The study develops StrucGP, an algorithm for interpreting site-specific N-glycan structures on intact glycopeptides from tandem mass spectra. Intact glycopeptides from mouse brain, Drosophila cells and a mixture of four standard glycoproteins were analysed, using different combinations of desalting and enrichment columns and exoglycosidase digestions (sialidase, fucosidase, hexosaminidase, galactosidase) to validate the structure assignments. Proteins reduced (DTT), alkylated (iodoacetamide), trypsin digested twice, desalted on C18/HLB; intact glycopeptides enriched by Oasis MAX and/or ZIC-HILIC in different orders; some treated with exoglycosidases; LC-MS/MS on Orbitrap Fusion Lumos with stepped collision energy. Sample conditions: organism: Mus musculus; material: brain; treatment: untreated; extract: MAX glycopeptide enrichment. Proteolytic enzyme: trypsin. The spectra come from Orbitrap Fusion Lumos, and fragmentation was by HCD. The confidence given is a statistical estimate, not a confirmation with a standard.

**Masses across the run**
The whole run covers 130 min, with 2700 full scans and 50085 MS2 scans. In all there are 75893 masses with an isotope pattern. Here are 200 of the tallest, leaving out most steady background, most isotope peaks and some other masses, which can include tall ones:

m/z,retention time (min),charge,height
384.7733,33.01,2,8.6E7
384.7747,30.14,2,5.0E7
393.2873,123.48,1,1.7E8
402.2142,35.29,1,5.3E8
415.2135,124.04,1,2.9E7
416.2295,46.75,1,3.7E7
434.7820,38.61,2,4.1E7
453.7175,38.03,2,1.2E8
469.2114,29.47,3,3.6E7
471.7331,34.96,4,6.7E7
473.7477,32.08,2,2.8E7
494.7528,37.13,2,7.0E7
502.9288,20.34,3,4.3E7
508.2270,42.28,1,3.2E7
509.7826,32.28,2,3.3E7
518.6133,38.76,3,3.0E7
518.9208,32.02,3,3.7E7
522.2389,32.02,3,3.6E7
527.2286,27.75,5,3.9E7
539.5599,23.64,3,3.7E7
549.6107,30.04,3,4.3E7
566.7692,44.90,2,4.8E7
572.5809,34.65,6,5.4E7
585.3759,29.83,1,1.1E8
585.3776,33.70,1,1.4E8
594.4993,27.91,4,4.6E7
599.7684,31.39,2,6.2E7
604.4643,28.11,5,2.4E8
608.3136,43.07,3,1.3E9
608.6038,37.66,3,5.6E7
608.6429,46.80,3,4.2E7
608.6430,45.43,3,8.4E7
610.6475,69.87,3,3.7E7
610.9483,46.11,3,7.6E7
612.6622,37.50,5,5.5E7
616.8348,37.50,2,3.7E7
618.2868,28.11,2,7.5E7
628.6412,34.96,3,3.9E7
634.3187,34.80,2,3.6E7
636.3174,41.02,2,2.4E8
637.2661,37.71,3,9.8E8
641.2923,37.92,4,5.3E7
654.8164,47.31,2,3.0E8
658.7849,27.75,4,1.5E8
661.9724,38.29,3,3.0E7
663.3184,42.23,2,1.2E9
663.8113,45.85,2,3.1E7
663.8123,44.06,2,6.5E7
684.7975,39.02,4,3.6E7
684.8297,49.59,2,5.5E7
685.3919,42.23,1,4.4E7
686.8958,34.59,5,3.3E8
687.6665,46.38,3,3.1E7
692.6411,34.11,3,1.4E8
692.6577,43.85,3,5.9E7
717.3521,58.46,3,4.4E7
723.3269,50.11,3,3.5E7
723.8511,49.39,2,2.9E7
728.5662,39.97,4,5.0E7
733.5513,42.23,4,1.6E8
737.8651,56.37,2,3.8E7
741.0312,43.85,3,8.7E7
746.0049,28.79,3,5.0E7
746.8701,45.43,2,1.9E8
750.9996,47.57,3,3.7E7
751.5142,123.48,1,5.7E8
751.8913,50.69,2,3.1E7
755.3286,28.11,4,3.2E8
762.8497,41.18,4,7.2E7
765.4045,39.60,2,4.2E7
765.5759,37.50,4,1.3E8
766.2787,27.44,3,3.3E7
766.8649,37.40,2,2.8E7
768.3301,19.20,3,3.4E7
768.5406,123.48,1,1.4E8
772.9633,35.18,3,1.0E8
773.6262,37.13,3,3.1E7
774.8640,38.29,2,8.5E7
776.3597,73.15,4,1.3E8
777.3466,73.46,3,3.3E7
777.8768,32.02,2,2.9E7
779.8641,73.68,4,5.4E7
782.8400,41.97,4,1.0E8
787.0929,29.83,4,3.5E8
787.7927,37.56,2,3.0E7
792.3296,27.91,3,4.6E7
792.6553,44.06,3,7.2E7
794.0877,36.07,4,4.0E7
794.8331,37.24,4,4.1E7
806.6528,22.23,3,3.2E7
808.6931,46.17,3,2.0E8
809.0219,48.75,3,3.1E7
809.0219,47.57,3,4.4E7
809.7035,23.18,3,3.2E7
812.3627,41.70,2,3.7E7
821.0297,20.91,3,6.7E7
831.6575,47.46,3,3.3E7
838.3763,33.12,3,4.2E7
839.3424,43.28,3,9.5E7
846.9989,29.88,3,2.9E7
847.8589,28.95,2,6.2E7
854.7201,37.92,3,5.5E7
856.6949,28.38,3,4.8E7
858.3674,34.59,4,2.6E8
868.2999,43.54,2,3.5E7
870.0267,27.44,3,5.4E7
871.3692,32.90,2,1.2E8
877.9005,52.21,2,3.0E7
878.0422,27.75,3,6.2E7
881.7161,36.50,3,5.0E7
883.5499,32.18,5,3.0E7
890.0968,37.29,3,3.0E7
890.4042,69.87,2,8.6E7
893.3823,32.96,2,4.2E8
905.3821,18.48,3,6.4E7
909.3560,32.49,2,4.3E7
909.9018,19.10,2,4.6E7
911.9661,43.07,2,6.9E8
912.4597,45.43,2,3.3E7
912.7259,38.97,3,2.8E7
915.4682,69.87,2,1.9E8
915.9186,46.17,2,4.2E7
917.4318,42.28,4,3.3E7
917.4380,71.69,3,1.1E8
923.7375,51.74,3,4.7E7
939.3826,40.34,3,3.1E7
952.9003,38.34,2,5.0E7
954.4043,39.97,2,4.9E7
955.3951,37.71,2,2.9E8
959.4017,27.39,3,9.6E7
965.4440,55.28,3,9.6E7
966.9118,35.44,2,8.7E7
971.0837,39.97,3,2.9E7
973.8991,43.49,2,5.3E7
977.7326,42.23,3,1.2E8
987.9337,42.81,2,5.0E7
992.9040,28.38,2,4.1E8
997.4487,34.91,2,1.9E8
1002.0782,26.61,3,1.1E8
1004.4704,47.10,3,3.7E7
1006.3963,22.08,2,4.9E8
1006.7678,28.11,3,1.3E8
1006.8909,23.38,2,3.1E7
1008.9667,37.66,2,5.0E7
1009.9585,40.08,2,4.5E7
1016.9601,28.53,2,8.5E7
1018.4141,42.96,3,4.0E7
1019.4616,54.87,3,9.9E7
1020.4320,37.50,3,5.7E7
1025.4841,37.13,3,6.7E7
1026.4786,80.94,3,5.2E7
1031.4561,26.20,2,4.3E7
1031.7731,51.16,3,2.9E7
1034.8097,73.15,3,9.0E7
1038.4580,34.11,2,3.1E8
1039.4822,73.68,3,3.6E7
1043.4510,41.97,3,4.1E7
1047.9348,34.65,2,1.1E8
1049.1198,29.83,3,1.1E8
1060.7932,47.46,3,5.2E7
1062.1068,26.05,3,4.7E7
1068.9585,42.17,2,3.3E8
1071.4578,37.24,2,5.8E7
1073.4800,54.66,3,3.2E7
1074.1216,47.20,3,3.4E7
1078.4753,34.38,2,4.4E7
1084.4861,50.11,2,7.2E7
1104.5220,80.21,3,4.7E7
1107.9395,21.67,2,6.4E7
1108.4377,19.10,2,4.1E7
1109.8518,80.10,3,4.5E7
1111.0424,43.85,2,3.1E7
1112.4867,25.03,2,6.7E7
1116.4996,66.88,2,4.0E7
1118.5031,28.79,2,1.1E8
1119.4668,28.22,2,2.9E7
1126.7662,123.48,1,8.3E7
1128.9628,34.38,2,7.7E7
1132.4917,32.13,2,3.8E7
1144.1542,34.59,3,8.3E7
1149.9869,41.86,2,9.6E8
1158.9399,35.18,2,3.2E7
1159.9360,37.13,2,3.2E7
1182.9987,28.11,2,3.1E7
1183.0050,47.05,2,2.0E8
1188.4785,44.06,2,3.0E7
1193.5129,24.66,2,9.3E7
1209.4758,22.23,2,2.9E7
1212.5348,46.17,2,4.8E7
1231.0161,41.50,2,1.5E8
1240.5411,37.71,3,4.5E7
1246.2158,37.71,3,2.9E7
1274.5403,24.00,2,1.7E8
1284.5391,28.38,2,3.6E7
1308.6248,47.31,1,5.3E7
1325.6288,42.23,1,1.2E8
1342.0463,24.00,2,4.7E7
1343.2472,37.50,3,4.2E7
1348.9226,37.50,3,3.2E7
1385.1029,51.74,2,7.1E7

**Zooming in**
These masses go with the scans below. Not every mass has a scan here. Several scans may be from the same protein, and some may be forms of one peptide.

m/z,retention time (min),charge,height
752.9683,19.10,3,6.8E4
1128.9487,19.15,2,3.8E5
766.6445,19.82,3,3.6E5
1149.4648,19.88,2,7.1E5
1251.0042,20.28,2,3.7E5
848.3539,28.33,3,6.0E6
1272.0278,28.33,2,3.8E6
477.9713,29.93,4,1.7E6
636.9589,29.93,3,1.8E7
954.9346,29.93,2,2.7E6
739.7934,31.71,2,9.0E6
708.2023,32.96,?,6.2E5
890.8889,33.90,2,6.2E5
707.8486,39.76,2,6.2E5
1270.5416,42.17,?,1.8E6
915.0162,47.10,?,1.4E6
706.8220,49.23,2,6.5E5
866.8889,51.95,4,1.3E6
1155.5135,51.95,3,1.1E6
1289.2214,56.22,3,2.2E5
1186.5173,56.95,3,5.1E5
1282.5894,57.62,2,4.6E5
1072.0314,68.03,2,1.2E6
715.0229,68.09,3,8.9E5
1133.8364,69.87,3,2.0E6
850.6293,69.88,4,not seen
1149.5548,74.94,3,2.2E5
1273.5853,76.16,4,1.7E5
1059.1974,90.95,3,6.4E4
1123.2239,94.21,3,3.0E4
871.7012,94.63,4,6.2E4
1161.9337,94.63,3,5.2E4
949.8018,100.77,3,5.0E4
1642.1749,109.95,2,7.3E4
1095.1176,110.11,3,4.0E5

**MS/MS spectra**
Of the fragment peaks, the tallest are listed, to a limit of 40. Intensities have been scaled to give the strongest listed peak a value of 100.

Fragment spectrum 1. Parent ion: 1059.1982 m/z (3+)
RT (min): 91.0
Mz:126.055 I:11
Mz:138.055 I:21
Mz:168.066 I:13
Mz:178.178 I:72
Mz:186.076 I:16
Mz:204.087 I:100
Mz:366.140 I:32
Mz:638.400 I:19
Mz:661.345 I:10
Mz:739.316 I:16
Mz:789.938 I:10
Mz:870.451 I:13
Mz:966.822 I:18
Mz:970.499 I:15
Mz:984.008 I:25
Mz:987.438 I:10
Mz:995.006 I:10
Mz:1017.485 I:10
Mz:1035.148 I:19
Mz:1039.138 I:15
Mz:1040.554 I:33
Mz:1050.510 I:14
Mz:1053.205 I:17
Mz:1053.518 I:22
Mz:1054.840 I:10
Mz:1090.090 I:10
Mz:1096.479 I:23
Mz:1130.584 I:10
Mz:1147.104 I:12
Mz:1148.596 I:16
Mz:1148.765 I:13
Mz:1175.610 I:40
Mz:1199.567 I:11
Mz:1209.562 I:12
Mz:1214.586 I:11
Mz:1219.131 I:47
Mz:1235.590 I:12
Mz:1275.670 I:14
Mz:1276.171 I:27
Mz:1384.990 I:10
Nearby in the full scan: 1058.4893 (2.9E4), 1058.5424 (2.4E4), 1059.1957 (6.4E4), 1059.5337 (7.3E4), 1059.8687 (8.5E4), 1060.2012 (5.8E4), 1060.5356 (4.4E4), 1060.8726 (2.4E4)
Explained peaks: b6 at 739.316 | y15++ at 789.938 | y18++ at 984.008 | y9 at 1040.554 | parent-NH3+++ at 1053.518 | y20++ at 1090.090 | b10 at 1096.479 | y21++ at 1147.104 | y22++ at 1175.610 | b11 at 1209.562 | y23++ at 1219.131 | y24++ at 1275.670 | y24++ iso1 at 1276.171
Match: MFMSELSGNVIDIC(cam)PVGALTSKPYAFTAR (good)

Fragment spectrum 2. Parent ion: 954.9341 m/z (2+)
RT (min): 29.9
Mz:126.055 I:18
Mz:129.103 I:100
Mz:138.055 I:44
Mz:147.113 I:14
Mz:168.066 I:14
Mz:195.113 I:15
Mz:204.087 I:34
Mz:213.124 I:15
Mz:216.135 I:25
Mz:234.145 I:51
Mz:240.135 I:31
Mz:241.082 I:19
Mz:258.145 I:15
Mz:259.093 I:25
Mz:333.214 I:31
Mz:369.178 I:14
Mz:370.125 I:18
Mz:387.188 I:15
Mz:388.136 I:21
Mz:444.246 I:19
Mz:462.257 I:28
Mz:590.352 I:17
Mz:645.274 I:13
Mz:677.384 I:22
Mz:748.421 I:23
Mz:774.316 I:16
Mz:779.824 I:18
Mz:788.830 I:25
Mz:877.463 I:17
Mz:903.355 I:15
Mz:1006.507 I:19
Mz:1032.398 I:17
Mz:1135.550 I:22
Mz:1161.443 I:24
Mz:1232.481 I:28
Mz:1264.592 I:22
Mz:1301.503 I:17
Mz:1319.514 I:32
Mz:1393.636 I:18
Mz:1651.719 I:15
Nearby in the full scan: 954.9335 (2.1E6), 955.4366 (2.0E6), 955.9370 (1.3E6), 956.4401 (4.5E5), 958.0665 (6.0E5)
Explained peaks: y1-H2O at 129.103 | y1 at 147.113 | y2-H2O at 216.135 | y2 at 234.145 | b2-H2O at 240.135 | internal EE-H2O at 241.082 | b2 at 258.145 | internal EE at 259.093 | y3 at 333.214 | b3-H2O at 369.178 | internal EEE-H2O at 370.125 | b3 at 387.188 | internal EEE at 388.136 | y4-H2O at 444.246 | y4 at 462.257 | y5 at 590.352 | b5 at 645.274 | y6 at 677.384 | y7 at 748.421 | b6 at 774.316 | b13-H2O++ at 779.824 | b13++ at 788.830 | y8 at 877.463 | b7 at 903.355 | y9 at 1006.507 | b8 at 1032.398 | y10 at 1135.550 | b9 at 1161.443 | b10 at 1232.481 | y11 at 1264.592 | b11-H2O at 1301.503 | b11 at 1319.514 | y12 at 1393.636 | y14 at 1651.719
Match: KEEEEEEEEASKEVSK (firm)

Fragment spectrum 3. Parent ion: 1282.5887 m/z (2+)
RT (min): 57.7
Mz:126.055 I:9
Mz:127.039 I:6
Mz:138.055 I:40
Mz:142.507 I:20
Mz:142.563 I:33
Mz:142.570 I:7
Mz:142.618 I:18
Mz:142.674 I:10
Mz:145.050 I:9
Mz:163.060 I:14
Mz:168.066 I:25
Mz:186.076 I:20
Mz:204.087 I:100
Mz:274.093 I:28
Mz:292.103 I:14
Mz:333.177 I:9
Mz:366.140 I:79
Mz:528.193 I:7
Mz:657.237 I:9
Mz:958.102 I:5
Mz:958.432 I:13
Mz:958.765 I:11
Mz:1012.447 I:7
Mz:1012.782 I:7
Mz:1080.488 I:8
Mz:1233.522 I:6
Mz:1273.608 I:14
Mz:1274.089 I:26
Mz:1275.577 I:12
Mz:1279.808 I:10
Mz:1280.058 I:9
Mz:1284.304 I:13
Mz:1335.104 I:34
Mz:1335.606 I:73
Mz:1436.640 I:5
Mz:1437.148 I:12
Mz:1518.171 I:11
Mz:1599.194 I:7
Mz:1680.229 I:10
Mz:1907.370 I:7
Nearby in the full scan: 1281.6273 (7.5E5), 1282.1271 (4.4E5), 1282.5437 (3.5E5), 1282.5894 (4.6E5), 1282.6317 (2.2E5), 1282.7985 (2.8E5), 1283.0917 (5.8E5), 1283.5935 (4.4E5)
Explained peaks: y3 at 333.177 | y9 at 1080.488 | parent-NH3++ at 1274.089
Match: NETGGGEGVEVLVNEPYEKDDGEK (tentative)

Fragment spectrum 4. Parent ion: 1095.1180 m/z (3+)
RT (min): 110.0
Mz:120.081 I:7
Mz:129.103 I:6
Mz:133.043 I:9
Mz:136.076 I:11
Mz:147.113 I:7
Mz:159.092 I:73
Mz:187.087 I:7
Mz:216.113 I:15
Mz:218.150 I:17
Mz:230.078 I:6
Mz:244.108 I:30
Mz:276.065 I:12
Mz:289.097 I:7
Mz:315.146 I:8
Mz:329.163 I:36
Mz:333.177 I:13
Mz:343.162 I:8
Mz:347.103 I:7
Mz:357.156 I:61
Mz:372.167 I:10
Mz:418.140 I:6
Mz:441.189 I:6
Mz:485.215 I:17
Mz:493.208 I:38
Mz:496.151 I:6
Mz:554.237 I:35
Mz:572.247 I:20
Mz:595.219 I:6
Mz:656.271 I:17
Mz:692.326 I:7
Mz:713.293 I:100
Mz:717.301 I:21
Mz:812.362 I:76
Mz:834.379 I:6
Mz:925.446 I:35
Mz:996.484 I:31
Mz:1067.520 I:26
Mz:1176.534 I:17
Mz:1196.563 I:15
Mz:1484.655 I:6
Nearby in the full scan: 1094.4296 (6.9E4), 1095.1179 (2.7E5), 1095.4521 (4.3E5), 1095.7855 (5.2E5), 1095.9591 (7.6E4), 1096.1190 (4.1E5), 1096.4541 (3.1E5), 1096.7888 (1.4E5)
Explained peaks: y1-H2O at 129.103 | imm(C(cam)) at 133.043 | imm(Y) at 136.076 | y1 at 147.113 | imm(W) at 159.092 | internal GW-CO at 216.113 | y2 at 218.150 | internal DN at 230.078 | internal GW at 244.108 | internal C(cam)D at 276.065 | internal C(cam)Q at 289.097 | internal WQ at 315.146 | a3 at 329.163 | y3 at 333.177 | internal DNL at 343.162 | internal C(cam)DA at 347.103 | b3 at 357.156 | internal GWQ at 372.167 | internal C(cam)QE at 418.140 | b4 at 485.215 | y4 at 493.208 | internal GYC(cam)D at 496.151 | b5-H2O at 554.237 | b5 at 572.247 | y5 at 656.271 | y6 at 713.293 | b6-H2O at 717.301 | y7 at 812.362 | b7 at 834.379 | y8 at 925.446 | y9 at 996.484 | y10 at 1067.520 | b10 at 1176.534 | y11 at 1196.563 | y13 at 1484.655
Match: (ac)-AGWQSYVDNLMC(cam)DGC(cam)C(cam)QEAAIVGYC(cam)DAK (firm)

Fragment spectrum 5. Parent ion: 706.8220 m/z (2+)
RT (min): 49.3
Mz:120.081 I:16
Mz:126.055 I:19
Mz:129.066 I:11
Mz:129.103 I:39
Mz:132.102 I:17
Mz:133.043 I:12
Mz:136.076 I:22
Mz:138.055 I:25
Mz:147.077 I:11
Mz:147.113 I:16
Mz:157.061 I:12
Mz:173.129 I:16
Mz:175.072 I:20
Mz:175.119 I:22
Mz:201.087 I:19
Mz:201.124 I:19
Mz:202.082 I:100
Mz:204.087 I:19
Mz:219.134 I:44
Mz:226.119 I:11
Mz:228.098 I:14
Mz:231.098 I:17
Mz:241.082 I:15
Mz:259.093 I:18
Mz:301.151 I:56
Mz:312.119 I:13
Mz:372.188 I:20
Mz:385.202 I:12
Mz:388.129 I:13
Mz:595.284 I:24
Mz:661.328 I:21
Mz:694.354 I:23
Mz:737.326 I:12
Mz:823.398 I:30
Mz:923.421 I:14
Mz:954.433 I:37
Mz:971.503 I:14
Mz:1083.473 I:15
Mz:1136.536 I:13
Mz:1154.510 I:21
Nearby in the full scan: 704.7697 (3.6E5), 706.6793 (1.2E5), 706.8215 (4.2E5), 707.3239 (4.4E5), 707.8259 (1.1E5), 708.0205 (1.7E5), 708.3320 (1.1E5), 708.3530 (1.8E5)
Explained peaks: imm(Y) at 136.076 | y1 at 175.119 | a2 at 231.098 | b2-H2O at 241.082 | b2 at 259.093 | b3-H2O at 312.119 | y4 at 595.284 | y5 at 694.354 | y6 at 823.398 | y7 at 954.433
Match: EEAQMEVEQYR isolated at M+1 (good)

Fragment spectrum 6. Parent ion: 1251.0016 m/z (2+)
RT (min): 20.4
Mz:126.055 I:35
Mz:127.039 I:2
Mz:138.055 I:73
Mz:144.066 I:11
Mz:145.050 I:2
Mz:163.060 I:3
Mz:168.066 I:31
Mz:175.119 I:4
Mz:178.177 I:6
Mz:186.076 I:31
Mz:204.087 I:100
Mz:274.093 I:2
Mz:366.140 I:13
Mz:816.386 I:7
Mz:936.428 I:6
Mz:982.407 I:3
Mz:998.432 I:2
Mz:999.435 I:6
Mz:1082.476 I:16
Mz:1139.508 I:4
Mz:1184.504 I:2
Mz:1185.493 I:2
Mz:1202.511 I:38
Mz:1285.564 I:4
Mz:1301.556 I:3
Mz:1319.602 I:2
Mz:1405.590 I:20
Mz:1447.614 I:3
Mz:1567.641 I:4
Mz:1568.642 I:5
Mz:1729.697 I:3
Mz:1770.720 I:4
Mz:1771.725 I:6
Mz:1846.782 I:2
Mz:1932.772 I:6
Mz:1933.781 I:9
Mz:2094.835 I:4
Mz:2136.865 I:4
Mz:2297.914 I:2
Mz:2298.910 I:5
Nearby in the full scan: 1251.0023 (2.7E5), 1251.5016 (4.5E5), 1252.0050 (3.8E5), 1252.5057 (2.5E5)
Explained peaks: no assignments
Match: unknown

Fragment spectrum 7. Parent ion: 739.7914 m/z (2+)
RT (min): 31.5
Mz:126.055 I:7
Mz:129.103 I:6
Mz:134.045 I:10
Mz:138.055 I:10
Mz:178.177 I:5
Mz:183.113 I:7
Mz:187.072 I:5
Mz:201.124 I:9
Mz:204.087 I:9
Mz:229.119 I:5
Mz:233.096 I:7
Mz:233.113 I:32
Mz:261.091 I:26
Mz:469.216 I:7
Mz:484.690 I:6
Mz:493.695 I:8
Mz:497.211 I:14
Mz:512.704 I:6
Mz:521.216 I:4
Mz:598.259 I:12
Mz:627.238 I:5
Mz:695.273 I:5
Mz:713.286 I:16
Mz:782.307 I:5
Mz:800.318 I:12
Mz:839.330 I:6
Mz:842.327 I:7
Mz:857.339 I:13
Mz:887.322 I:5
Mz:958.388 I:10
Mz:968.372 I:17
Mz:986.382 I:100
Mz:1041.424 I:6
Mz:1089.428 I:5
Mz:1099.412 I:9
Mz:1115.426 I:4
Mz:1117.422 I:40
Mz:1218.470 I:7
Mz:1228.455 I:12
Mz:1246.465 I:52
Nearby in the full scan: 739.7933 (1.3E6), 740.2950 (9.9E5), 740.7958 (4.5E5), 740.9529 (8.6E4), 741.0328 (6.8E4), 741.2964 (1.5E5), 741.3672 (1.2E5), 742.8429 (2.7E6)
Explained peaks: y1 at 134.045 | internal GE at 187.072 | internal EV-CO at 201.124 | internal EV at 229.119 | internal EM-CO at 233.096 | y2 at 233.113 | internal EM at 261.091 | a5 at 469.216 | b10-H2O++ at 484.690 | b10++ at 493.695 | b5 at 497.211 | b6 at 598.259 | b7-H2O at 695.273 | b7 at 713.286 | b8-H2O at 782.307 | b8 at 800.318 | b9-H2O at 839.330 | b9 at 857.339 | a10 at 958.388 | b10-H2O at 968.372 | b10 at 986.382 | a11 at 1089.428 | b11-H2O at 1099.412 | b11 at 1117.422 | a12 at 1218.470 | b12-H2O at 1228.455 | b12 at 1246.465
Match: GSSQHTDSGEMEVD (firm)

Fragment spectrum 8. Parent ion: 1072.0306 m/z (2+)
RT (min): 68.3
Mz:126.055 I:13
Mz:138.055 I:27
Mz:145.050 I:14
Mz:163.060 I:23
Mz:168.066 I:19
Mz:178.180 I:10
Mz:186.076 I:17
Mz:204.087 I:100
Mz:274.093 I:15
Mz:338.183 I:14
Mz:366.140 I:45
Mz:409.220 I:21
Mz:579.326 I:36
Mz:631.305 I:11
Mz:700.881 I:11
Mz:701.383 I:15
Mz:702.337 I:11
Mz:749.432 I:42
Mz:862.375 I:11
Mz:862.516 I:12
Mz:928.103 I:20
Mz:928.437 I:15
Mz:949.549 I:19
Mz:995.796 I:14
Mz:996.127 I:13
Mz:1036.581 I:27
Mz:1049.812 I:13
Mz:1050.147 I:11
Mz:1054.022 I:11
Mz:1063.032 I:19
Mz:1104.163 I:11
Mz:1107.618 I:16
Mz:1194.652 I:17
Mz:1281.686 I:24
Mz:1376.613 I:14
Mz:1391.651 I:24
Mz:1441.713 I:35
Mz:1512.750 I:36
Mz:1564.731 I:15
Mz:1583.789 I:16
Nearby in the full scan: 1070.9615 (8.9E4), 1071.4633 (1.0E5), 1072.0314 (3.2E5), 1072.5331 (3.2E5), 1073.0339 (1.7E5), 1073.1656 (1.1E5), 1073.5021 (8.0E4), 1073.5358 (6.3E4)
Explained peaks: y2 at 338.183 | y3 at 409.220 | y5 at 579.326 | b7 at 631.305 | b8 at 702.337 | y7 at 749.432 | b9 at 862.375 | y8 at 862.516 | y9 at 949.549 | y10 at 1036.581 | parent-H2O++ at 1063.032 | y11 at 1107.618 | y12 at 1194.652 | y13 at 1281.686 | b15-H2O at 1376.613 | y14 at 1441.713 | y15 at 1512.750 | b17 at 1564.731 | y16 at 1583.789
Match: SNVASTAAC(cam)SSASSLGLGLAYR (firm)

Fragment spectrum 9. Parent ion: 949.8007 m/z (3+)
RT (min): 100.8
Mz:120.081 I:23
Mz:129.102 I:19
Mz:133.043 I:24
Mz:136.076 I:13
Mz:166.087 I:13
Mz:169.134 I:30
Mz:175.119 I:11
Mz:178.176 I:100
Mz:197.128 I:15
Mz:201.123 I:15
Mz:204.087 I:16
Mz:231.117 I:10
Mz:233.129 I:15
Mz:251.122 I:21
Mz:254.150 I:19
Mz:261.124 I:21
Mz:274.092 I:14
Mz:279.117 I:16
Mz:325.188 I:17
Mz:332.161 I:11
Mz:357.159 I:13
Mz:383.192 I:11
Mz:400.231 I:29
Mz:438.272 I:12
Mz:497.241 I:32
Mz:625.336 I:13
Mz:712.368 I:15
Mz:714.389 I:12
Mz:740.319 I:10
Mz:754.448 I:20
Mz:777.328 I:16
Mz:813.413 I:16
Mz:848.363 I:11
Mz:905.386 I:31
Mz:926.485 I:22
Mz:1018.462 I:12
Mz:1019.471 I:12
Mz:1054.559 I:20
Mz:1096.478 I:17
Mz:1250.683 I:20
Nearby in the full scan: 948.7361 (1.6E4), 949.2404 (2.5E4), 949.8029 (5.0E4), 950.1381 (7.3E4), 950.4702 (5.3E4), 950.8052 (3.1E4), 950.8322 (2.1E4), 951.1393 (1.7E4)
Explained peaks: imm(F) at 120.081 | imm(C(cam)) at 133.043 | imm(Y) at 136.076 | y1 at 166.087 | a2 at 251.122 | internal PVG at 254.150 | b2 at 279.117 | internal PVGA at 325.188 | internal PYA at 332.161 | internal C(cam)PV at 357.159 | internal PVGAL at 438.272 | y4 at 497.241 | y5 at 625.336 | y6 at 712.368 | y7 at 813.413 | y10 at 1054.559 | b10 at 1096.478 | y12 at 1250.683
Match: MFMSELSGNVIDIC(cam)PVGALTSKPYAF (good)

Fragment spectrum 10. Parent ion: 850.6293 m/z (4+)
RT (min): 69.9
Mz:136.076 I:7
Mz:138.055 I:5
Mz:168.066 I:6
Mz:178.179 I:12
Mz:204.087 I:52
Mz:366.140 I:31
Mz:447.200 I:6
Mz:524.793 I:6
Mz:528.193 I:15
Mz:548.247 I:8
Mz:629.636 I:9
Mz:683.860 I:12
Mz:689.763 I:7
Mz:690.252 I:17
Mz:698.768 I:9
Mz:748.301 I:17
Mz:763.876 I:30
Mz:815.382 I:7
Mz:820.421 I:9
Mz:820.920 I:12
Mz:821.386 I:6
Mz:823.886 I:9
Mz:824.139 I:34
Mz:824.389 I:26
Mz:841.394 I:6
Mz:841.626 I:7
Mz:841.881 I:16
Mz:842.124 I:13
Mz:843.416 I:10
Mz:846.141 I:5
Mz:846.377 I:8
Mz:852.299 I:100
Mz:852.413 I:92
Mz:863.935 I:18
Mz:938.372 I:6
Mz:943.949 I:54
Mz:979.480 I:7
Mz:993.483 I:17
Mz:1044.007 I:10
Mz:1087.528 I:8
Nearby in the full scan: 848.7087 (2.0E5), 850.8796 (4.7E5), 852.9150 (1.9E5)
Explained peaks: b4 at 447.200 | y9++ at 524.793 | b5 at 548.247 | y16+++ at 629.636 | y12++ at 683.860 | y13++ at 763.876 | y14++ at 820.421 | y14++ iso1 at 820.920 | y21+++ at 821.386 | parent-NH3++++ at 846.377 | y15++ at 863.935 | b8 at 938.372 | y16++ at 943.949 | y17++ at 993.483 | y18++ at 1044.007 | y19++ at 1087.528
Match: ANFNTC(cam)TEC(cam)QSTVC(cam)SLC(cam)GFNPNPHLTEIK (good)

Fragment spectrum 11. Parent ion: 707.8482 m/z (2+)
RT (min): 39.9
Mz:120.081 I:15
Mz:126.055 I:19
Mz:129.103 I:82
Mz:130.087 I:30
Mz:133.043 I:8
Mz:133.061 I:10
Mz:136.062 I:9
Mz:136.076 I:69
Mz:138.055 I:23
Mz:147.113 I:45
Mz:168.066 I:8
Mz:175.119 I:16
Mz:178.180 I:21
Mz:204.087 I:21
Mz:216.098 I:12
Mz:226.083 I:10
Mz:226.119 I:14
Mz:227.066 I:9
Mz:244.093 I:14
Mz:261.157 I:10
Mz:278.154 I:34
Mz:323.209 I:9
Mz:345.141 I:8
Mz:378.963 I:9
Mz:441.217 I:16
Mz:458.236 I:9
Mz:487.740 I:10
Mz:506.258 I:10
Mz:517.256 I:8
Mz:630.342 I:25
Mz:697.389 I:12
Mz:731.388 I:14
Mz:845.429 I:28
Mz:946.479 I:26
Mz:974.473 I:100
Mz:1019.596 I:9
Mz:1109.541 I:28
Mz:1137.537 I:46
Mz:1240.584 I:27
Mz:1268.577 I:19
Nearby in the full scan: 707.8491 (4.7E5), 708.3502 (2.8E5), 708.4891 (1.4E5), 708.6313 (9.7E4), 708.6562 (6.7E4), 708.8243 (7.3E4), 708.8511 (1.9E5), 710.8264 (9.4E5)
Explained peaks: y1-H2O at 129.103 | y1-NH3 at 130.087 | a1 at 133.043 | imm(Y) at 136.076 | y1 at 147.113 | internal TN at 216.098 | internal NE-H2O at 226.083 | internal NE at 244.093 | y2 at 278.154 | internal TNE at 345.141 | y3 at 441.217 | b8++ at 487.740 | b4 at 517.256 | b5 at 630.342 | b6 at 731.388 | b7 at 845.429 | a8 at 946.479 | b8 at 974.473 | a9 at 1109.541 | b9 at 1137.537 | a10 at 1240.584 | b10 at 1268.577
Match: C(cam)RTVITNEYMK (firm)

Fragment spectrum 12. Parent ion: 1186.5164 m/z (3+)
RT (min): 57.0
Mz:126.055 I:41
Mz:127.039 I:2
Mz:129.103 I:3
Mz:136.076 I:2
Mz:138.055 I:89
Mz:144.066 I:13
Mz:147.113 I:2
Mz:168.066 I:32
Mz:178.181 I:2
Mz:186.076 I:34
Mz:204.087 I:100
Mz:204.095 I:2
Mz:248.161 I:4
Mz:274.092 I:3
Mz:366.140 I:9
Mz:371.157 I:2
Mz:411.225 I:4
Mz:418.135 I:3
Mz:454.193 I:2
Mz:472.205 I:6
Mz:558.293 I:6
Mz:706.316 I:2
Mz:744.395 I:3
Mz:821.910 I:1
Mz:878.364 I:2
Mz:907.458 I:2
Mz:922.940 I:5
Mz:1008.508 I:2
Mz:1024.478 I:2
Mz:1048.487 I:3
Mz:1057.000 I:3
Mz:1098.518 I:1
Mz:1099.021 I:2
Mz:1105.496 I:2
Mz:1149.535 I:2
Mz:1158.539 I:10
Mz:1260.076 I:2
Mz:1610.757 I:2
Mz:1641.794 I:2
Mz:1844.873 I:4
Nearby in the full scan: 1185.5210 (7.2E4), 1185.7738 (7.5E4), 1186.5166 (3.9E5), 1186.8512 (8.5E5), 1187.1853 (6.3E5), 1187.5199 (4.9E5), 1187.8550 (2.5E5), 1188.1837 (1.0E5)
Explained peaks: y1-H2O at 129.103 | imm(Y) at 136.076 | HexNAc fragment at 138.055 | HexNAc fragment at 144.066 | y1 at 147.113 | HexNAc-2H2O at 168.066 | HexNAc-H2O at 186.076 | HexNAc at 204.087 | y2 at 248.161 | HexHexNAc at 366.140 | internal PASD at 371.157 | y3 at 411.225 | b5-H2O at 454.193 | b5 at 472.205 | y4 at 558.293 | b7 at 706.316 | y6 at 744.395 | b9 at 878.364 | y7 at 907.458 | y8 at 1008.508 | Y0++ at 1057.000 | b11 at 1105.496 | Y1++ at 1158.539 | Y2++ at 1260.076 | y14 at 1641.794
Match: TPASDPHGDNLTYSVFYTK plus an N-glycan near 1445 Da; its composition is open (good)

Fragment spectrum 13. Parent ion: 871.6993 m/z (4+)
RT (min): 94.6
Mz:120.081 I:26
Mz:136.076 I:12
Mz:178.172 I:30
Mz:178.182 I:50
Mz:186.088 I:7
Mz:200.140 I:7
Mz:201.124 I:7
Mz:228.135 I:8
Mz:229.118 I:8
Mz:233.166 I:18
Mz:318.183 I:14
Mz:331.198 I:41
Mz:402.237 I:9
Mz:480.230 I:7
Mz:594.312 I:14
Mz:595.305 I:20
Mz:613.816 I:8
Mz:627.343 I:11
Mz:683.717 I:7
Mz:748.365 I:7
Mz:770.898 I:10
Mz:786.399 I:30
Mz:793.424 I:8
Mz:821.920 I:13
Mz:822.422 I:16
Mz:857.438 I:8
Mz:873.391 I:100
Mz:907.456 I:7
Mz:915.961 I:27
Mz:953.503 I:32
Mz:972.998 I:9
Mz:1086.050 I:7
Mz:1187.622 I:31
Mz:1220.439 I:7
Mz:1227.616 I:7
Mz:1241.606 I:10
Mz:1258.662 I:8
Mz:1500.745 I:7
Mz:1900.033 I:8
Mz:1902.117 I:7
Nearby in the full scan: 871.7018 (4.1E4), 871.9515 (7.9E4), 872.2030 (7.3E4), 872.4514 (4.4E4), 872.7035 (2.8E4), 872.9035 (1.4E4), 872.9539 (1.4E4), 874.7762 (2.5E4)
Explained peaks: imm(F) at 120.081 | internal GQ at 186.088 | internal SI at 201.124 | y5-H2O++ at 228.135 | a2 at 233.166 | b3 at 318.183 | y3 at 331.198 | y4 at 402.237 | y12++ at 594.312 | y7 at 627.343 | y16++ at 786.399 | b8 at 793.424 | y17++ at 821.920 | y17++ iso1 at 822.422 | y19-NH3++ at 907.456 | y19++ at 915.961 | y10 at 953.503 | y22++ at 1086.050 | y12 at 1187.622 | y13 at 1258.662
Match: LFGFGASIFSQASNLISTAGQQAPHPQTGPAAPSK (good)

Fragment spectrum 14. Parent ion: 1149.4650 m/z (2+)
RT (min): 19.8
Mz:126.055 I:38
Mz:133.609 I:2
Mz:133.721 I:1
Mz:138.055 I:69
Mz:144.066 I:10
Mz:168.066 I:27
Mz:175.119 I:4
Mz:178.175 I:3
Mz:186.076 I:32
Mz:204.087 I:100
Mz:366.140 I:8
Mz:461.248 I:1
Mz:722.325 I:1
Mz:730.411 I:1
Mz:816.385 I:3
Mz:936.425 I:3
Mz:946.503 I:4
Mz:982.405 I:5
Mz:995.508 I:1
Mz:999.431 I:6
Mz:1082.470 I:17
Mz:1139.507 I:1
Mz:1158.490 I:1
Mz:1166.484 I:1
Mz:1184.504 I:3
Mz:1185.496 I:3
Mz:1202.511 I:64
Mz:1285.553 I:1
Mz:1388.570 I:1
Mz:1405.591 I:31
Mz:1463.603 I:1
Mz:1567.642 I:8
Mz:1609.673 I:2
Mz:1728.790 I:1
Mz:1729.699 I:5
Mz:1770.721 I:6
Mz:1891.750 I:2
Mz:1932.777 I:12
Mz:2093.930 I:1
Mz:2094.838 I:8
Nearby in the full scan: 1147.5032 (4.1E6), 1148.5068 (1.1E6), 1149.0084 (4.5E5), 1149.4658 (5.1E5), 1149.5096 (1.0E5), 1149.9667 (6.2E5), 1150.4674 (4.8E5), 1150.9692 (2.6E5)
Explained peaks: HexNAc fragment at 138.055 | HexNAc fragment at 144.066 | HexNAc-2H2O at 168.066 | y1 at 175.119 | HexNAc-H2O at 186.076 | HexNAc at 204.087 | HexHexNAc at 366.140 | y4 at 461.248 | y6 at 722.325 | Y0 at 999.431 | Y1 at 1202.511 | Y2 at 1405.591 | Y3 at 1567.642 | Y4 at 1729.699 | Y5 at 1891.750
Match: YN(HexNAc4Hex3)C(cam)TATNR (good)

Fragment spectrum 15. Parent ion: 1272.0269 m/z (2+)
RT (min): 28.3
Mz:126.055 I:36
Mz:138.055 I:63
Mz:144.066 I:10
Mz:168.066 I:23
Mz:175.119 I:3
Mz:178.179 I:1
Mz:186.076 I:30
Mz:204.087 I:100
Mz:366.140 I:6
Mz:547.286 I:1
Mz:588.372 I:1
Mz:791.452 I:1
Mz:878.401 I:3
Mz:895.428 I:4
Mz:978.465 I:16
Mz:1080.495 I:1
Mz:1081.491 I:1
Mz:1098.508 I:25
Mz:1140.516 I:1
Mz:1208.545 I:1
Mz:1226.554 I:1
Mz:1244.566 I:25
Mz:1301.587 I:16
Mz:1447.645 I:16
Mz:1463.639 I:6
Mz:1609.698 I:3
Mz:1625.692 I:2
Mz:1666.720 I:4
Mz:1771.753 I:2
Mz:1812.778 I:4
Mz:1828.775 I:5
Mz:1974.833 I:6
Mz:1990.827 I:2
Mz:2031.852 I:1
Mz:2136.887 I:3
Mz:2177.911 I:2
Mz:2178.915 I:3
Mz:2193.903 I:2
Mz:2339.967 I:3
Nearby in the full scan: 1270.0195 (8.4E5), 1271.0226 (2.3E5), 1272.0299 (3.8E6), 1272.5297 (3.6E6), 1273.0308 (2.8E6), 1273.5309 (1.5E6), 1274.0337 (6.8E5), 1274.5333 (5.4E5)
Explained peaks: HexNAc fragment at 138.055 | HexNAc fragment at 144.066 | HexNAc-2H2O at 168.066 | y1 at 175.119 | HexNAc-H2O at 186.076 | HexNAc at 204.087 | HexHexNAc at 366.140 | y5 at 547.286 | Y0 at 895.428 | Y1 at 1098.508 | Y1+Fuc at 1244.566 | Y2 at 1301.587 | Y2+Fuc at 1447.645 | Y3 at 1463.639 | Y4 at 1625.692
Match: SFN(HexNAc5Hex3Fuc1)ATAER (good)

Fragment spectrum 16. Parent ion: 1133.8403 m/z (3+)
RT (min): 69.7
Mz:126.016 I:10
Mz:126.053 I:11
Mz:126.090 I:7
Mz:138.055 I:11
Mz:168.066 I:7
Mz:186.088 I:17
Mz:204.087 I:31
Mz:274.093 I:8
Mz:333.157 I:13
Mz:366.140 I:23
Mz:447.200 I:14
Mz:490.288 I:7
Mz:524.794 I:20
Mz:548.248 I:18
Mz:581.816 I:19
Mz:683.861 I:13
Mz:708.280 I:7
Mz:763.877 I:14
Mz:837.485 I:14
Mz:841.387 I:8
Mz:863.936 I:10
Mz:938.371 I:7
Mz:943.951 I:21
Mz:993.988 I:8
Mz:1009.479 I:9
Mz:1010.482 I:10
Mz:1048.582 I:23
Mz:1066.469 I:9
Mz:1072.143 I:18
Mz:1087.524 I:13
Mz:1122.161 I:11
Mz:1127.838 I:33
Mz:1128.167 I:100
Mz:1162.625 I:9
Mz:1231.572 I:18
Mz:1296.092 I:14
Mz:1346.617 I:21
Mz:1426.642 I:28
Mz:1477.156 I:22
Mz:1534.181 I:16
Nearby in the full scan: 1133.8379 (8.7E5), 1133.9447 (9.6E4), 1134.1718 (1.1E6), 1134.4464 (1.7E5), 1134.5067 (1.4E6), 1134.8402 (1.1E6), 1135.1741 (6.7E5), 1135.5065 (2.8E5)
The same neutral mass as scan 10, at another charge and at about the same time. Recurring here: scan 10's b5, b8, y9++, y12++, y13++, y15++, y16++ and y19++.
Explained peaks: b2 at 186.088 | b3 at 333.157 | b4 at 447.200 | y4 at 490.288 | y9++ at 524.794 | b5 at 548.248 | y10++ at 581.816 | y12++ at 683.861 | b6 at 708.280 | y13++ at 763.877 | y7 at 837.485 | y15++ at 863.936 | b8 at 938.371 | y16++ at 943.951 | y9 at 1048.582 | y27+++ at 1072.143 | y19++ at 1087.524 | parent-H2O+++ at 1127.838 | parent-NH3+++ at 1128.167 | y10 at 1162.625 | y21++ at 1231.572 | y22++ at 1296.092 | y23++ at 1346.617 | y24++ at 1426.642 | y25++ at 1477.156 | y26++ at 1534.181
Match: ANFNTC(cam)TEC(cam)QSTVC(cam)SLC(cam)GFNPNPHLTEIK (firm)

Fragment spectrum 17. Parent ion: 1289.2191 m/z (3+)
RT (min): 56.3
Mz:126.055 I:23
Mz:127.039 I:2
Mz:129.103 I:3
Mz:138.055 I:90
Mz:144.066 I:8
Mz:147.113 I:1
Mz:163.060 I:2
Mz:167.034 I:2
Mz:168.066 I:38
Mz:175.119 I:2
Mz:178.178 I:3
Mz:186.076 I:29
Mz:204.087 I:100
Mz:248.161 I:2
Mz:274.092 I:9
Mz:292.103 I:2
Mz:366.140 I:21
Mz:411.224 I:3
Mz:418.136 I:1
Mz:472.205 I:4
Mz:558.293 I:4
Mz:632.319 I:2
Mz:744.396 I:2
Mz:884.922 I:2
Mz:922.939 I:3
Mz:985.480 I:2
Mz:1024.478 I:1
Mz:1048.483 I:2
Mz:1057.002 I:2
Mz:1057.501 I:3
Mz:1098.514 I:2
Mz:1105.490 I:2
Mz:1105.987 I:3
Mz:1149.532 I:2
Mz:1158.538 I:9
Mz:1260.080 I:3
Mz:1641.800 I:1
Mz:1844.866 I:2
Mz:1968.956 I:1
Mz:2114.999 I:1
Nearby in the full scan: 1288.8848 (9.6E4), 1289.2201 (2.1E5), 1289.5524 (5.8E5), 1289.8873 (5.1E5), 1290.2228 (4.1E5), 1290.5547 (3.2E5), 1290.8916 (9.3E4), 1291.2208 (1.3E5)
Explained peaks: y1-H2O at 129.103 | HexNAc fragment at 138.055 | HexNAc fragment at 144.066 | y1 at 147.113 | HexNAc-2H2O at 168.066 | HexNAc-H2O at 186.076 | HexNAc at 204.087 | y2 at 248.161 | HexHexNAc at 366.140 | y3 at 411.224 | b5 at 472.205 | y4 at 558.293 | y6 at 744.396 | Y0++ at 1057.002 | Y0++ iso1 at 1057.501 | b11 at 1105.490 | Y1++ at 1158.538 | Y2++ at 1260.080 | y14 at 1641.800
Match: TPASDPHGDNLTYSVFYTK, glycosylated (about 1753 Da of glycan, composition uncertain) (good)

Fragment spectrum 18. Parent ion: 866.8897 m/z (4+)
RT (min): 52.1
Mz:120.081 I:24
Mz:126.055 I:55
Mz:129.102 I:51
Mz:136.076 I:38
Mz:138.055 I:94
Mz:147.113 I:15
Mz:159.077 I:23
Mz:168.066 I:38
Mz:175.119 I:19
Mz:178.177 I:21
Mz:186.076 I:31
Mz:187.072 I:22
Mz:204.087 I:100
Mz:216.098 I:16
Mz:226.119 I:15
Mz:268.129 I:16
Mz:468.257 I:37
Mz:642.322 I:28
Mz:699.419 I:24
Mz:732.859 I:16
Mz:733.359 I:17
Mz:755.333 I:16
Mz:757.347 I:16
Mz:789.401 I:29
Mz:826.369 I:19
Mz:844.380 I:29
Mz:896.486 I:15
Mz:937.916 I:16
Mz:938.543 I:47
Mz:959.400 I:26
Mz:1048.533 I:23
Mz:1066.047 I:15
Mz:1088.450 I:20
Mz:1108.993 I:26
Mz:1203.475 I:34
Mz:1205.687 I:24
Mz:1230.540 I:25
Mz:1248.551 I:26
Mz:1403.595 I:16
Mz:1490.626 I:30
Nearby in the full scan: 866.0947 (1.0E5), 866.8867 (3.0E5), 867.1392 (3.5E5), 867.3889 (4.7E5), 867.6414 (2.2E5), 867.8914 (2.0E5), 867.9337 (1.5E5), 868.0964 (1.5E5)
Explained peaks: imm(F) at 120.081 | y1-H2O at 129.102 | y1 at 147.113 | a2 at 159.077 | b2 at 187.072 | a3 at 216.098 | y4-NH3++ at 226.119 | y4 at 468.257 | y6 at 642.322 | b8 at 755.333 | y7 at 757.347 | b9 at 826.369 | y8 at 844.380 | y18++ at 937.916 | y9 at 959.400 | y10 at 1088.450 | y22++ at 1108.993 | y11 at 1203.475 | b13-H2O at 1230.540 | b13 at 1248.551 | y13 at 1403.595 | y14 at 1490.626
Match: GEGSSSLHASSFTPGTSPTSVSSLDEDSDSSPSHK (good)

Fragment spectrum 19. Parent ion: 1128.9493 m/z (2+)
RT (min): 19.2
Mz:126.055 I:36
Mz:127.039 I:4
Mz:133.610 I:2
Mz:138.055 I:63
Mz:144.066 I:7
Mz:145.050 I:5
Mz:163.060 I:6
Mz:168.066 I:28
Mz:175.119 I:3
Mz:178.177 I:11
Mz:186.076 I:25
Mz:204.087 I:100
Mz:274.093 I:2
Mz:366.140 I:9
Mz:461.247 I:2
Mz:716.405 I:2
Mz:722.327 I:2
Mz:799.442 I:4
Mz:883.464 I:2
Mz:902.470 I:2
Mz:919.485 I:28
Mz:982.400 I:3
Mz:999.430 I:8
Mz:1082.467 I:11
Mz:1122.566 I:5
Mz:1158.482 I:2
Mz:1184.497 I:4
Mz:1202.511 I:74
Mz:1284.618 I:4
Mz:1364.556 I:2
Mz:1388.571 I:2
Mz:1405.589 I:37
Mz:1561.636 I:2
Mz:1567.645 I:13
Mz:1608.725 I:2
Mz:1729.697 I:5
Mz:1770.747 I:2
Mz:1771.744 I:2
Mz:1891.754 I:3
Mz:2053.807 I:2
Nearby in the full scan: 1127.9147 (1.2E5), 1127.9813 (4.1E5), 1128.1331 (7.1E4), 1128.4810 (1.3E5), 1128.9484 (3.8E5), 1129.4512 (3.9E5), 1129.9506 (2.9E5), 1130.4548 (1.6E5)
Explained peaks: HexNAc fragment at 138.055 | HexNAc fragment at 144.066 | HexNAc-2H2O at 168.066 | y1 at 175.119 | HexNAc-H2O at 186.076 | HexNAc at 204.087 | HexHexNAc at 366.140 | y4 at 461.247 | y6 at 722.327 | Y0 at 999.430 | Y1 at 1202.511 | Y2 at 1405.589 | Y3 at 1567.645 | Y4 at 1729.697 | Y5 at 1891.754
Match: YN(HexNAc3Hex4)C(cam)TATNR (good)

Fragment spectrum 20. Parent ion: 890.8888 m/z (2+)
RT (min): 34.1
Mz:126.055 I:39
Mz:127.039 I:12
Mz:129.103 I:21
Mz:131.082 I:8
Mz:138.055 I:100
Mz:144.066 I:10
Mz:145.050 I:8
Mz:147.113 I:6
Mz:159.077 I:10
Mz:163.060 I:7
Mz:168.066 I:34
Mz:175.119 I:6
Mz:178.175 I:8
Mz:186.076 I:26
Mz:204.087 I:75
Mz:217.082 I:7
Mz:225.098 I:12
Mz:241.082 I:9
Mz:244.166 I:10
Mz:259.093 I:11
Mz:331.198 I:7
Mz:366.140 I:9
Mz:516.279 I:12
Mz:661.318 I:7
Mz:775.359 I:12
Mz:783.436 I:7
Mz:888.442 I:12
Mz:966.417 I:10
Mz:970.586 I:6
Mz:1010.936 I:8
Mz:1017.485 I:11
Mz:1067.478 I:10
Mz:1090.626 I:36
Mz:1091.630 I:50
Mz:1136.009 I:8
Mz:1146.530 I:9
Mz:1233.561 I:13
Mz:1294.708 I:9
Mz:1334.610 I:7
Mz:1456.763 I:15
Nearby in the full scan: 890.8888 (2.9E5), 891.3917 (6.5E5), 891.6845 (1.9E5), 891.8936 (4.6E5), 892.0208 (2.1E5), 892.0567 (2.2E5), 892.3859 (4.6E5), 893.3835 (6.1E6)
Explained peaks: y1-H2O at 129.103 | y1 at 147.113 | b2-H2O at 241.082 | b2 at 259.093
Match: EEEEEEEEASKEVSK (tentative)

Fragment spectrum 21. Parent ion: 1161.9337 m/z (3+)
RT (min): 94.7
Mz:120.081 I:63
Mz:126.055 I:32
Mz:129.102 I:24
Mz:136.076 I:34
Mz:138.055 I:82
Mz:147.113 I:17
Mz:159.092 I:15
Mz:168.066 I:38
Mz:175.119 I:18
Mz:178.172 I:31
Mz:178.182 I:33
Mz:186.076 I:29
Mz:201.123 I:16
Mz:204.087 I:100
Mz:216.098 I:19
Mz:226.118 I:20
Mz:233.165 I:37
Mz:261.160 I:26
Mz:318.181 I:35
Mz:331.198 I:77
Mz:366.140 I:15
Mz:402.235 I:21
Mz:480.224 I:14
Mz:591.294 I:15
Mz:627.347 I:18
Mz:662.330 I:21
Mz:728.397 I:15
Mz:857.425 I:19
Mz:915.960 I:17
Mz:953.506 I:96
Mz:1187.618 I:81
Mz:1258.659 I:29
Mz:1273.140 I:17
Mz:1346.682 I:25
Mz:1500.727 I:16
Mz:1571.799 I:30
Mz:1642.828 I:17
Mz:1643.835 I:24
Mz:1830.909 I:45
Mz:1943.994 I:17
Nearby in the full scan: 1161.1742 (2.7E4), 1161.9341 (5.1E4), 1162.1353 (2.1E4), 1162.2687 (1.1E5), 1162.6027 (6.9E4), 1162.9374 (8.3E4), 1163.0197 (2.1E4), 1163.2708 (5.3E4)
The same neutral mass as scan 13, in a different charge state and at about the same time. The peaks in common include scan 13's b3, y3, y4, y7, y10, y12, y13 and y19++.
Explained peaks: imm(F) at 120.081 | y1-H2O at 129.102 | y1 at 147.113 | internal SI at 201.123 | internal SQ at 216.098 | internal PQ at 226.118 | a2 at 233.165 | b2 at 261.160 | b3 at 318.181 | y3 at 331.198 | y4 at 402.235 | y7 at 627.347 | b7-H2O at 662.330 | y8 at 728.397 | y19++ at 915.960 | y10 at 953.506 | y12 at 1187.618 | y13 at 1258.659 | y16 at 1571.799 | y17 at 1642.828 | y17 iso1 at 1643.835 | y19 at 1830.909 | y20 at 1943.994
Match: LFGFGASIFSQASNLISTAGQQAPHPQTGPAAPSK (good)

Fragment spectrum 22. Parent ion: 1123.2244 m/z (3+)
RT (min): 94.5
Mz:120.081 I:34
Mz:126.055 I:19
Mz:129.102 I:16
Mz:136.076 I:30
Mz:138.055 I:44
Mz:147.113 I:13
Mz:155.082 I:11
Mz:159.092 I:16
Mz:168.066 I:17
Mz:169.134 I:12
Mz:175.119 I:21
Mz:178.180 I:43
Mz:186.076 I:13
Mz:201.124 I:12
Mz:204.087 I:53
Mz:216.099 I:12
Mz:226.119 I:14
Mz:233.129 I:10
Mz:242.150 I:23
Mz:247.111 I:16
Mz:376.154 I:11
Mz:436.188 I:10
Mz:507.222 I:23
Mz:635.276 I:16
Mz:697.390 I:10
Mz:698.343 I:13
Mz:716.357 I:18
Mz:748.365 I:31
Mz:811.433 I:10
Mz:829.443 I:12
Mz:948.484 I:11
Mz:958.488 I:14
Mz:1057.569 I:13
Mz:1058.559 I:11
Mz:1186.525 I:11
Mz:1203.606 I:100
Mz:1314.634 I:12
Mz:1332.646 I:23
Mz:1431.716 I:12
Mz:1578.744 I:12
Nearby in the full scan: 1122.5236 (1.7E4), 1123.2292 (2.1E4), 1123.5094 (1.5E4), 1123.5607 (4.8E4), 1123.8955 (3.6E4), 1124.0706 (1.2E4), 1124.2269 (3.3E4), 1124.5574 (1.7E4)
Explained peaks: imm(F) at 120.081 | y1-H2O at 129.102 | y1 at 147.113 | internal PG at 155.082 | internal TV at 201.124 | internal QS at 216.099 | internal LQ at 242.150 | internal VM(ox) at 247.111 | internal M(ox)VE at 376.154 | y3 at 436.188 | y4 at 507.222 | y5 at 635.276 | b8-H2O at 698.343 | b8 at 716.357 | y6 at 748.365 | b9-H2O at 811.433 | b9 at 829.443 | y8 at 948.484 | b10 at 958.488 | b11 at 1057.569 | y11 at 1203.606 | y12-H2O at 1314.634 | y12 at 1332.646 | y13 at 1431.716 | y14 at 1578.744
Match: TGTAASNLIEVFVDGQSVM(ox)VEPGTTVLQAC(cam)EK (good)

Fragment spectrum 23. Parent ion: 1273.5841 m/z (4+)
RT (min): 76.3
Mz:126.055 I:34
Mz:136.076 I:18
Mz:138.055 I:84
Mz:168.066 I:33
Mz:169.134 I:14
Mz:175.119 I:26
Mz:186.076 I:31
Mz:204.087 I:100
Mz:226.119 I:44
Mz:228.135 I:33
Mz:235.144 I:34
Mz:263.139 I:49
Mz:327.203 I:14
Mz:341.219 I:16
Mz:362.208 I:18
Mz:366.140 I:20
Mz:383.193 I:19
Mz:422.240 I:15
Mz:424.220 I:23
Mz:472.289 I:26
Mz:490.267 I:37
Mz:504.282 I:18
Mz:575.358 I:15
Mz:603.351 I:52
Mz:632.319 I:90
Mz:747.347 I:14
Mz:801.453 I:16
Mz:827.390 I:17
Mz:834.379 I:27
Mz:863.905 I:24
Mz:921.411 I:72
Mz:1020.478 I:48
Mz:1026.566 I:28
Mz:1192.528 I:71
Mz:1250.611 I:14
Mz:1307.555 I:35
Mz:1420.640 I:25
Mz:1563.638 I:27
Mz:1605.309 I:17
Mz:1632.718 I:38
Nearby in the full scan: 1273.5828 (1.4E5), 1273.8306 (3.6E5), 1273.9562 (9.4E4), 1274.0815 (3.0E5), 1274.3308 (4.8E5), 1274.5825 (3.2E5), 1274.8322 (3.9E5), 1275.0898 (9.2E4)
Explained peaks: imm(Y) at 136.076 | y7++ at 424.220 | y10++ at 632.319 | b8-H2O at 1020.478
Match: WLLC(cam)VHDNYRNNPFHNFRHC(cam)FC(cam)VTQMMYSMVWLC(cam)GLQEK (tentative)

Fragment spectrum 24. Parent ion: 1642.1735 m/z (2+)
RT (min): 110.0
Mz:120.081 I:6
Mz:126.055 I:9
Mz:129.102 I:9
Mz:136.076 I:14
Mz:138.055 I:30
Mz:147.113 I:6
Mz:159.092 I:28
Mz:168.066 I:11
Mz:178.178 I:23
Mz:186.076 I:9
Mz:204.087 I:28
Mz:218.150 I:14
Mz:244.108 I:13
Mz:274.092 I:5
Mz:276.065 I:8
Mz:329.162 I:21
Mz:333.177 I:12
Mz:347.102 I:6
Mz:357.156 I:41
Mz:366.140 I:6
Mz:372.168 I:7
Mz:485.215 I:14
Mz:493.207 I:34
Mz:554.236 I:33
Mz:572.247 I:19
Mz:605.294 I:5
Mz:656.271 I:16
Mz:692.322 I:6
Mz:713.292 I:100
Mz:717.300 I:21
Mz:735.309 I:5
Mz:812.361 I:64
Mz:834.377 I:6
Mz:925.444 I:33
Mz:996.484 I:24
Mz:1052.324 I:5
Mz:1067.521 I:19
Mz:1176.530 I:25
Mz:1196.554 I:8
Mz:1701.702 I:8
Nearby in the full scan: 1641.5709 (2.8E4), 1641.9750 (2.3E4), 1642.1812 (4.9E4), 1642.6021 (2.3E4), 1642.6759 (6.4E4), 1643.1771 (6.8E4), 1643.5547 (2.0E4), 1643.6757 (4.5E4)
The same neutral mass as scan 4, in a different charge state and at about the same time. Recurring here: scan 4's y4, y5, y6, y7, y8, y9, y10 and y11.
Explained peaks: y1-H2O at 129.102 | imm(Y) at 136.076 | y1 at 147.113 | imm(W) at 159.092 | y2 at 218.150 | internal GW at 244.108 | internal C(cam)D at 276.065 | a3 at 329.162 | y3 at 333.177 | internal C(cam)DA at 347.102 | b3 at 357.156 | internal GWQ at 372.168 | b4 at 485.215 | y4 at 493.207 | b5-H2O at 554.236 | b5 at 572.247 | y5 at 656.271 | y6 at 713.292 | b6-H2O at 717.300 | b6 at 735.309 | y7 at 812.361 | b7 at 834.377 | y8 at 925.444 | y9 at 996.484 | y10 at 1067.521 | b10 at 1176.530 | y11 at 1196.554 | y15 at 1701.702
Match: (ac)-AGWQSYVDNLMC(cam)DGC(cam)C(cam)QEAAIVGYC(cam)DAK (firm)

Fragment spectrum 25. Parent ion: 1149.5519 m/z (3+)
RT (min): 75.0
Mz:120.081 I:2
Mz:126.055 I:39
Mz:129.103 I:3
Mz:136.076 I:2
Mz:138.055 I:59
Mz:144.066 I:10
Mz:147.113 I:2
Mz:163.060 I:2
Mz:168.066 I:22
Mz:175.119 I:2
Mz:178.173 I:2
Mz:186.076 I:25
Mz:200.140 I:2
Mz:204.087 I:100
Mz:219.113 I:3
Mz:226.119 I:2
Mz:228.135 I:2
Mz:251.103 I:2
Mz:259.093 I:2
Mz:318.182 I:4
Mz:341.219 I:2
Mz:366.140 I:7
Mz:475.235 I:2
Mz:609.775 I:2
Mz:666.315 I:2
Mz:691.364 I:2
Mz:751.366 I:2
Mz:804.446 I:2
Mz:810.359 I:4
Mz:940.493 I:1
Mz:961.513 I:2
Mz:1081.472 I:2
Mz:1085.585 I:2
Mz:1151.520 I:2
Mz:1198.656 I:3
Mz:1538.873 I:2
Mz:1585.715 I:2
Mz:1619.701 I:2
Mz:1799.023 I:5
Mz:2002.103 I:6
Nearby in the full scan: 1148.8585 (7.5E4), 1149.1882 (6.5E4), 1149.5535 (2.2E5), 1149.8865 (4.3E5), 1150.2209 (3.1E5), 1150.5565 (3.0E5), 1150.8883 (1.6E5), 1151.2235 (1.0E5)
Explained peaks: imm(F) at 120.081 | y1-H2O at 129.103 | HexNAc fragment at 138.055 | HexNAc fragment at 144.066 | y1 at 147.113 | HexNAc-2H2O at 168.066 | HexNAc-H2O at 186.076 | internal NL-CO at 200.140 | HexNAc at 204.087 | b2 at 219.113 | internal NL at 228.135 | b3 at 318.182 | internal ILN at 341.219 | HexHexNAc at 366.140 | b9-NH3 at 940.493 | b10 at 1085.585 | b11 at 1198.656 | b14 at 1538.873 | Y0 at 1799.023 | Y1 at 2002.103
Match: FAVLANNNLQILNINK carrying about 1648 Da of N-glycan of unsettled composition (good)

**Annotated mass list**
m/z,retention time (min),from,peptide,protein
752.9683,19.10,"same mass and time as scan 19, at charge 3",YN(HexNAc3Hex4)C(cam)TATNR,Ncam2
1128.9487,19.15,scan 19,YN(HexNAc3Hex4)C(cam)TATNR,Ncam2
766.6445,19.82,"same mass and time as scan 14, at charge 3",YN(HexNAc4Hex3)C(cam)TATNR,Ncam2
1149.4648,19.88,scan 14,YN(HexNAc4Hex3)C(cam)TATNR,Ncam2
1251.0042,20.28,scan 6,unlabelled,-
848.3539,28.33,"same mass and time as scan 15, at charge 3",SFN(HexNAc5Hex3Fuc1)ATAER,Ncam2
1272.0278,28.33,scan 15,SFN(HexNAc5Hex3Fuc1)ATAER,Ncam2
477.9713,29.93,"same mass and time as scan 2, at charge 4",KEEEEEEEEASKEVSK,Ina
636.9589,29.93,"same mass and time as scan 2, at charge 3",KEEEEEEEEASKEVSK,Ina
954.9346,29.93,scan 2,KEEEEEEEEASKEVSK,Ina
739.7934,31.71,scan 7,GSSQHTDSGEMEVD,Hspa4l
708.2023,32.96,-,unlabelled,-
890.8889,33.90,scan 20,EEEEEEEEASKEVSK (uncertain),"Ina, if the peptide is right"
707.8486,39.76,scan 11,C(cam)RTVITNEYMK,Pitpna
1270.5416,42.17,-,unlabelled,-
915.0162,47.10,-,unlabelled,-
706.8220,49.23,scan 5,EEAQMEVEQYR isolated at M+1,Atp6v1g2
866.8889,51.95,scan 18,GEGSSSLHASSFTPGTSPTSVSSLDEDSDSSPSHK,Pclo
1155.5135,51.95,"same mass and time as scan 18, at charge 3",GEGSSSLHASSFTPGTSPTSVSSLDEDSDSSPSHK,Pclo
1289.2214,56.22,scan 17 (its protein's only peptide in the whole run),"TPASDPHGDNLTYSVFYTK, glycosylated (about 1753 Da of glycan, composition uncertain)",Neo1 (rests on one peptide)
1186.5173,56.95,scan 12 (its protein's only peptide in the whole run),"TPASDPHGDNLTYSVFYTK with an N-glycan of about 1445 Da, composition not settled",Neo1 (rests on one peptide)
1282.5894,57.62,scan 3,NETGGGEGVEVLVNEPYEKDDGEK (uncertain),"Pitpna, if the peptide is right"
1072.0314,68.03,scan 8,SNVASTAAC(cam)SSASSLGLGLAYR,Ina
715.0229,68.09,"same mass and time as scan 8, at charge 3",SNVASTAAC(cam)SSASSLGLGLAYR,Ina
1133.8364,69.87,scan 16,ANFNTC(cam)TEC(cam)QSTVC(cam)SLC(cam)GFNPNPHLTEIK,Pclo
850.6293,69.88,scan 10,ANFNTC(cam)TEC(cam)QSTVC(cam)SLC(cam)GFNPNPHLTEIK,Pclo
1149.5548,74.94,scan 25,FAVLANNNLQILNINK carrying about 1648 Da of N-glycan of unsettled composition,Ncam2
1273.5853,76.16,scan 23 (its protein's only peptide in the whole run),WLLC(cam)VHDNYRNNPFHNFRHC(cam)FC(cam)VTQMMYSMVWLC(cam)GLQEK (uncertain),"Pde9a, if the peptide is right (rests on one peptide)"
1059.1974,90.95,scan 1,MFMSELSGNVIDIC(cam)PVGALTSKPYAFTAR,Ndufs1
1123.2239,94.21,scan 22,TGTAASNLIEVFVDGQSVM(ox)VEPGTTVLQAC(cam)EK,Ndufs1
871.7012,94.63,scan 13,LFGFGASIFSQASNLISTAGQQAPHPQTGPAAPSK,Pclo
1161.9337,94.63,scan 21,LFGFGASIFSQASNLISTAGQQAPHPQTGPAAPSK,Pclo
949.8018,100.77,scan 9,MFMSELSGNVIDIC(cam)PVGALTSKPYAF,Ndufs1
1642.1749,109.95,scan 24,(ac)-AGWQSYVDNLMC(cam)DGC(cam)C(cam)QEAAIVGYC(cam)DAK,Pfn2
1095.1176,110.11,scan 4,(ac)-AGWQSYVDNLMC(cam)DGC(cam)C(cam)QEAAIVGYC(cam)DAK,Pfn2

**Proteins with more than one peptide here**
- Scans 1, 9 and 22: 3 peptides of NADH-ubiquinone oxidoreductase 75 kDa subunit, mitochondrial (Ndufs1, Q91VD9). These scans cover residues 24-55 and 213-241 of its 727 residues.
- Scans 2 and 8: 2 peptides of Alpha-internexin (Ina, P46660). These scans cover residues 46-67 and 448-463 of its 501 residues. Scan 20 may belong here too.
- Scans 10, 13, 16, 18 and 21: 3 peptides of Protein piccolo (Pclo, Q9QYX7). These scans cover residues 548-576, 869-903 and 1649-1683 of its 5068 residues.
- Scans 14, 15, 19 and 25: 3 peptides of Neural cell adhesion molecule 2 (Ncam2, O35136). These scans cover residues 163-178, 217-224 and 473-480 of its 837 residues.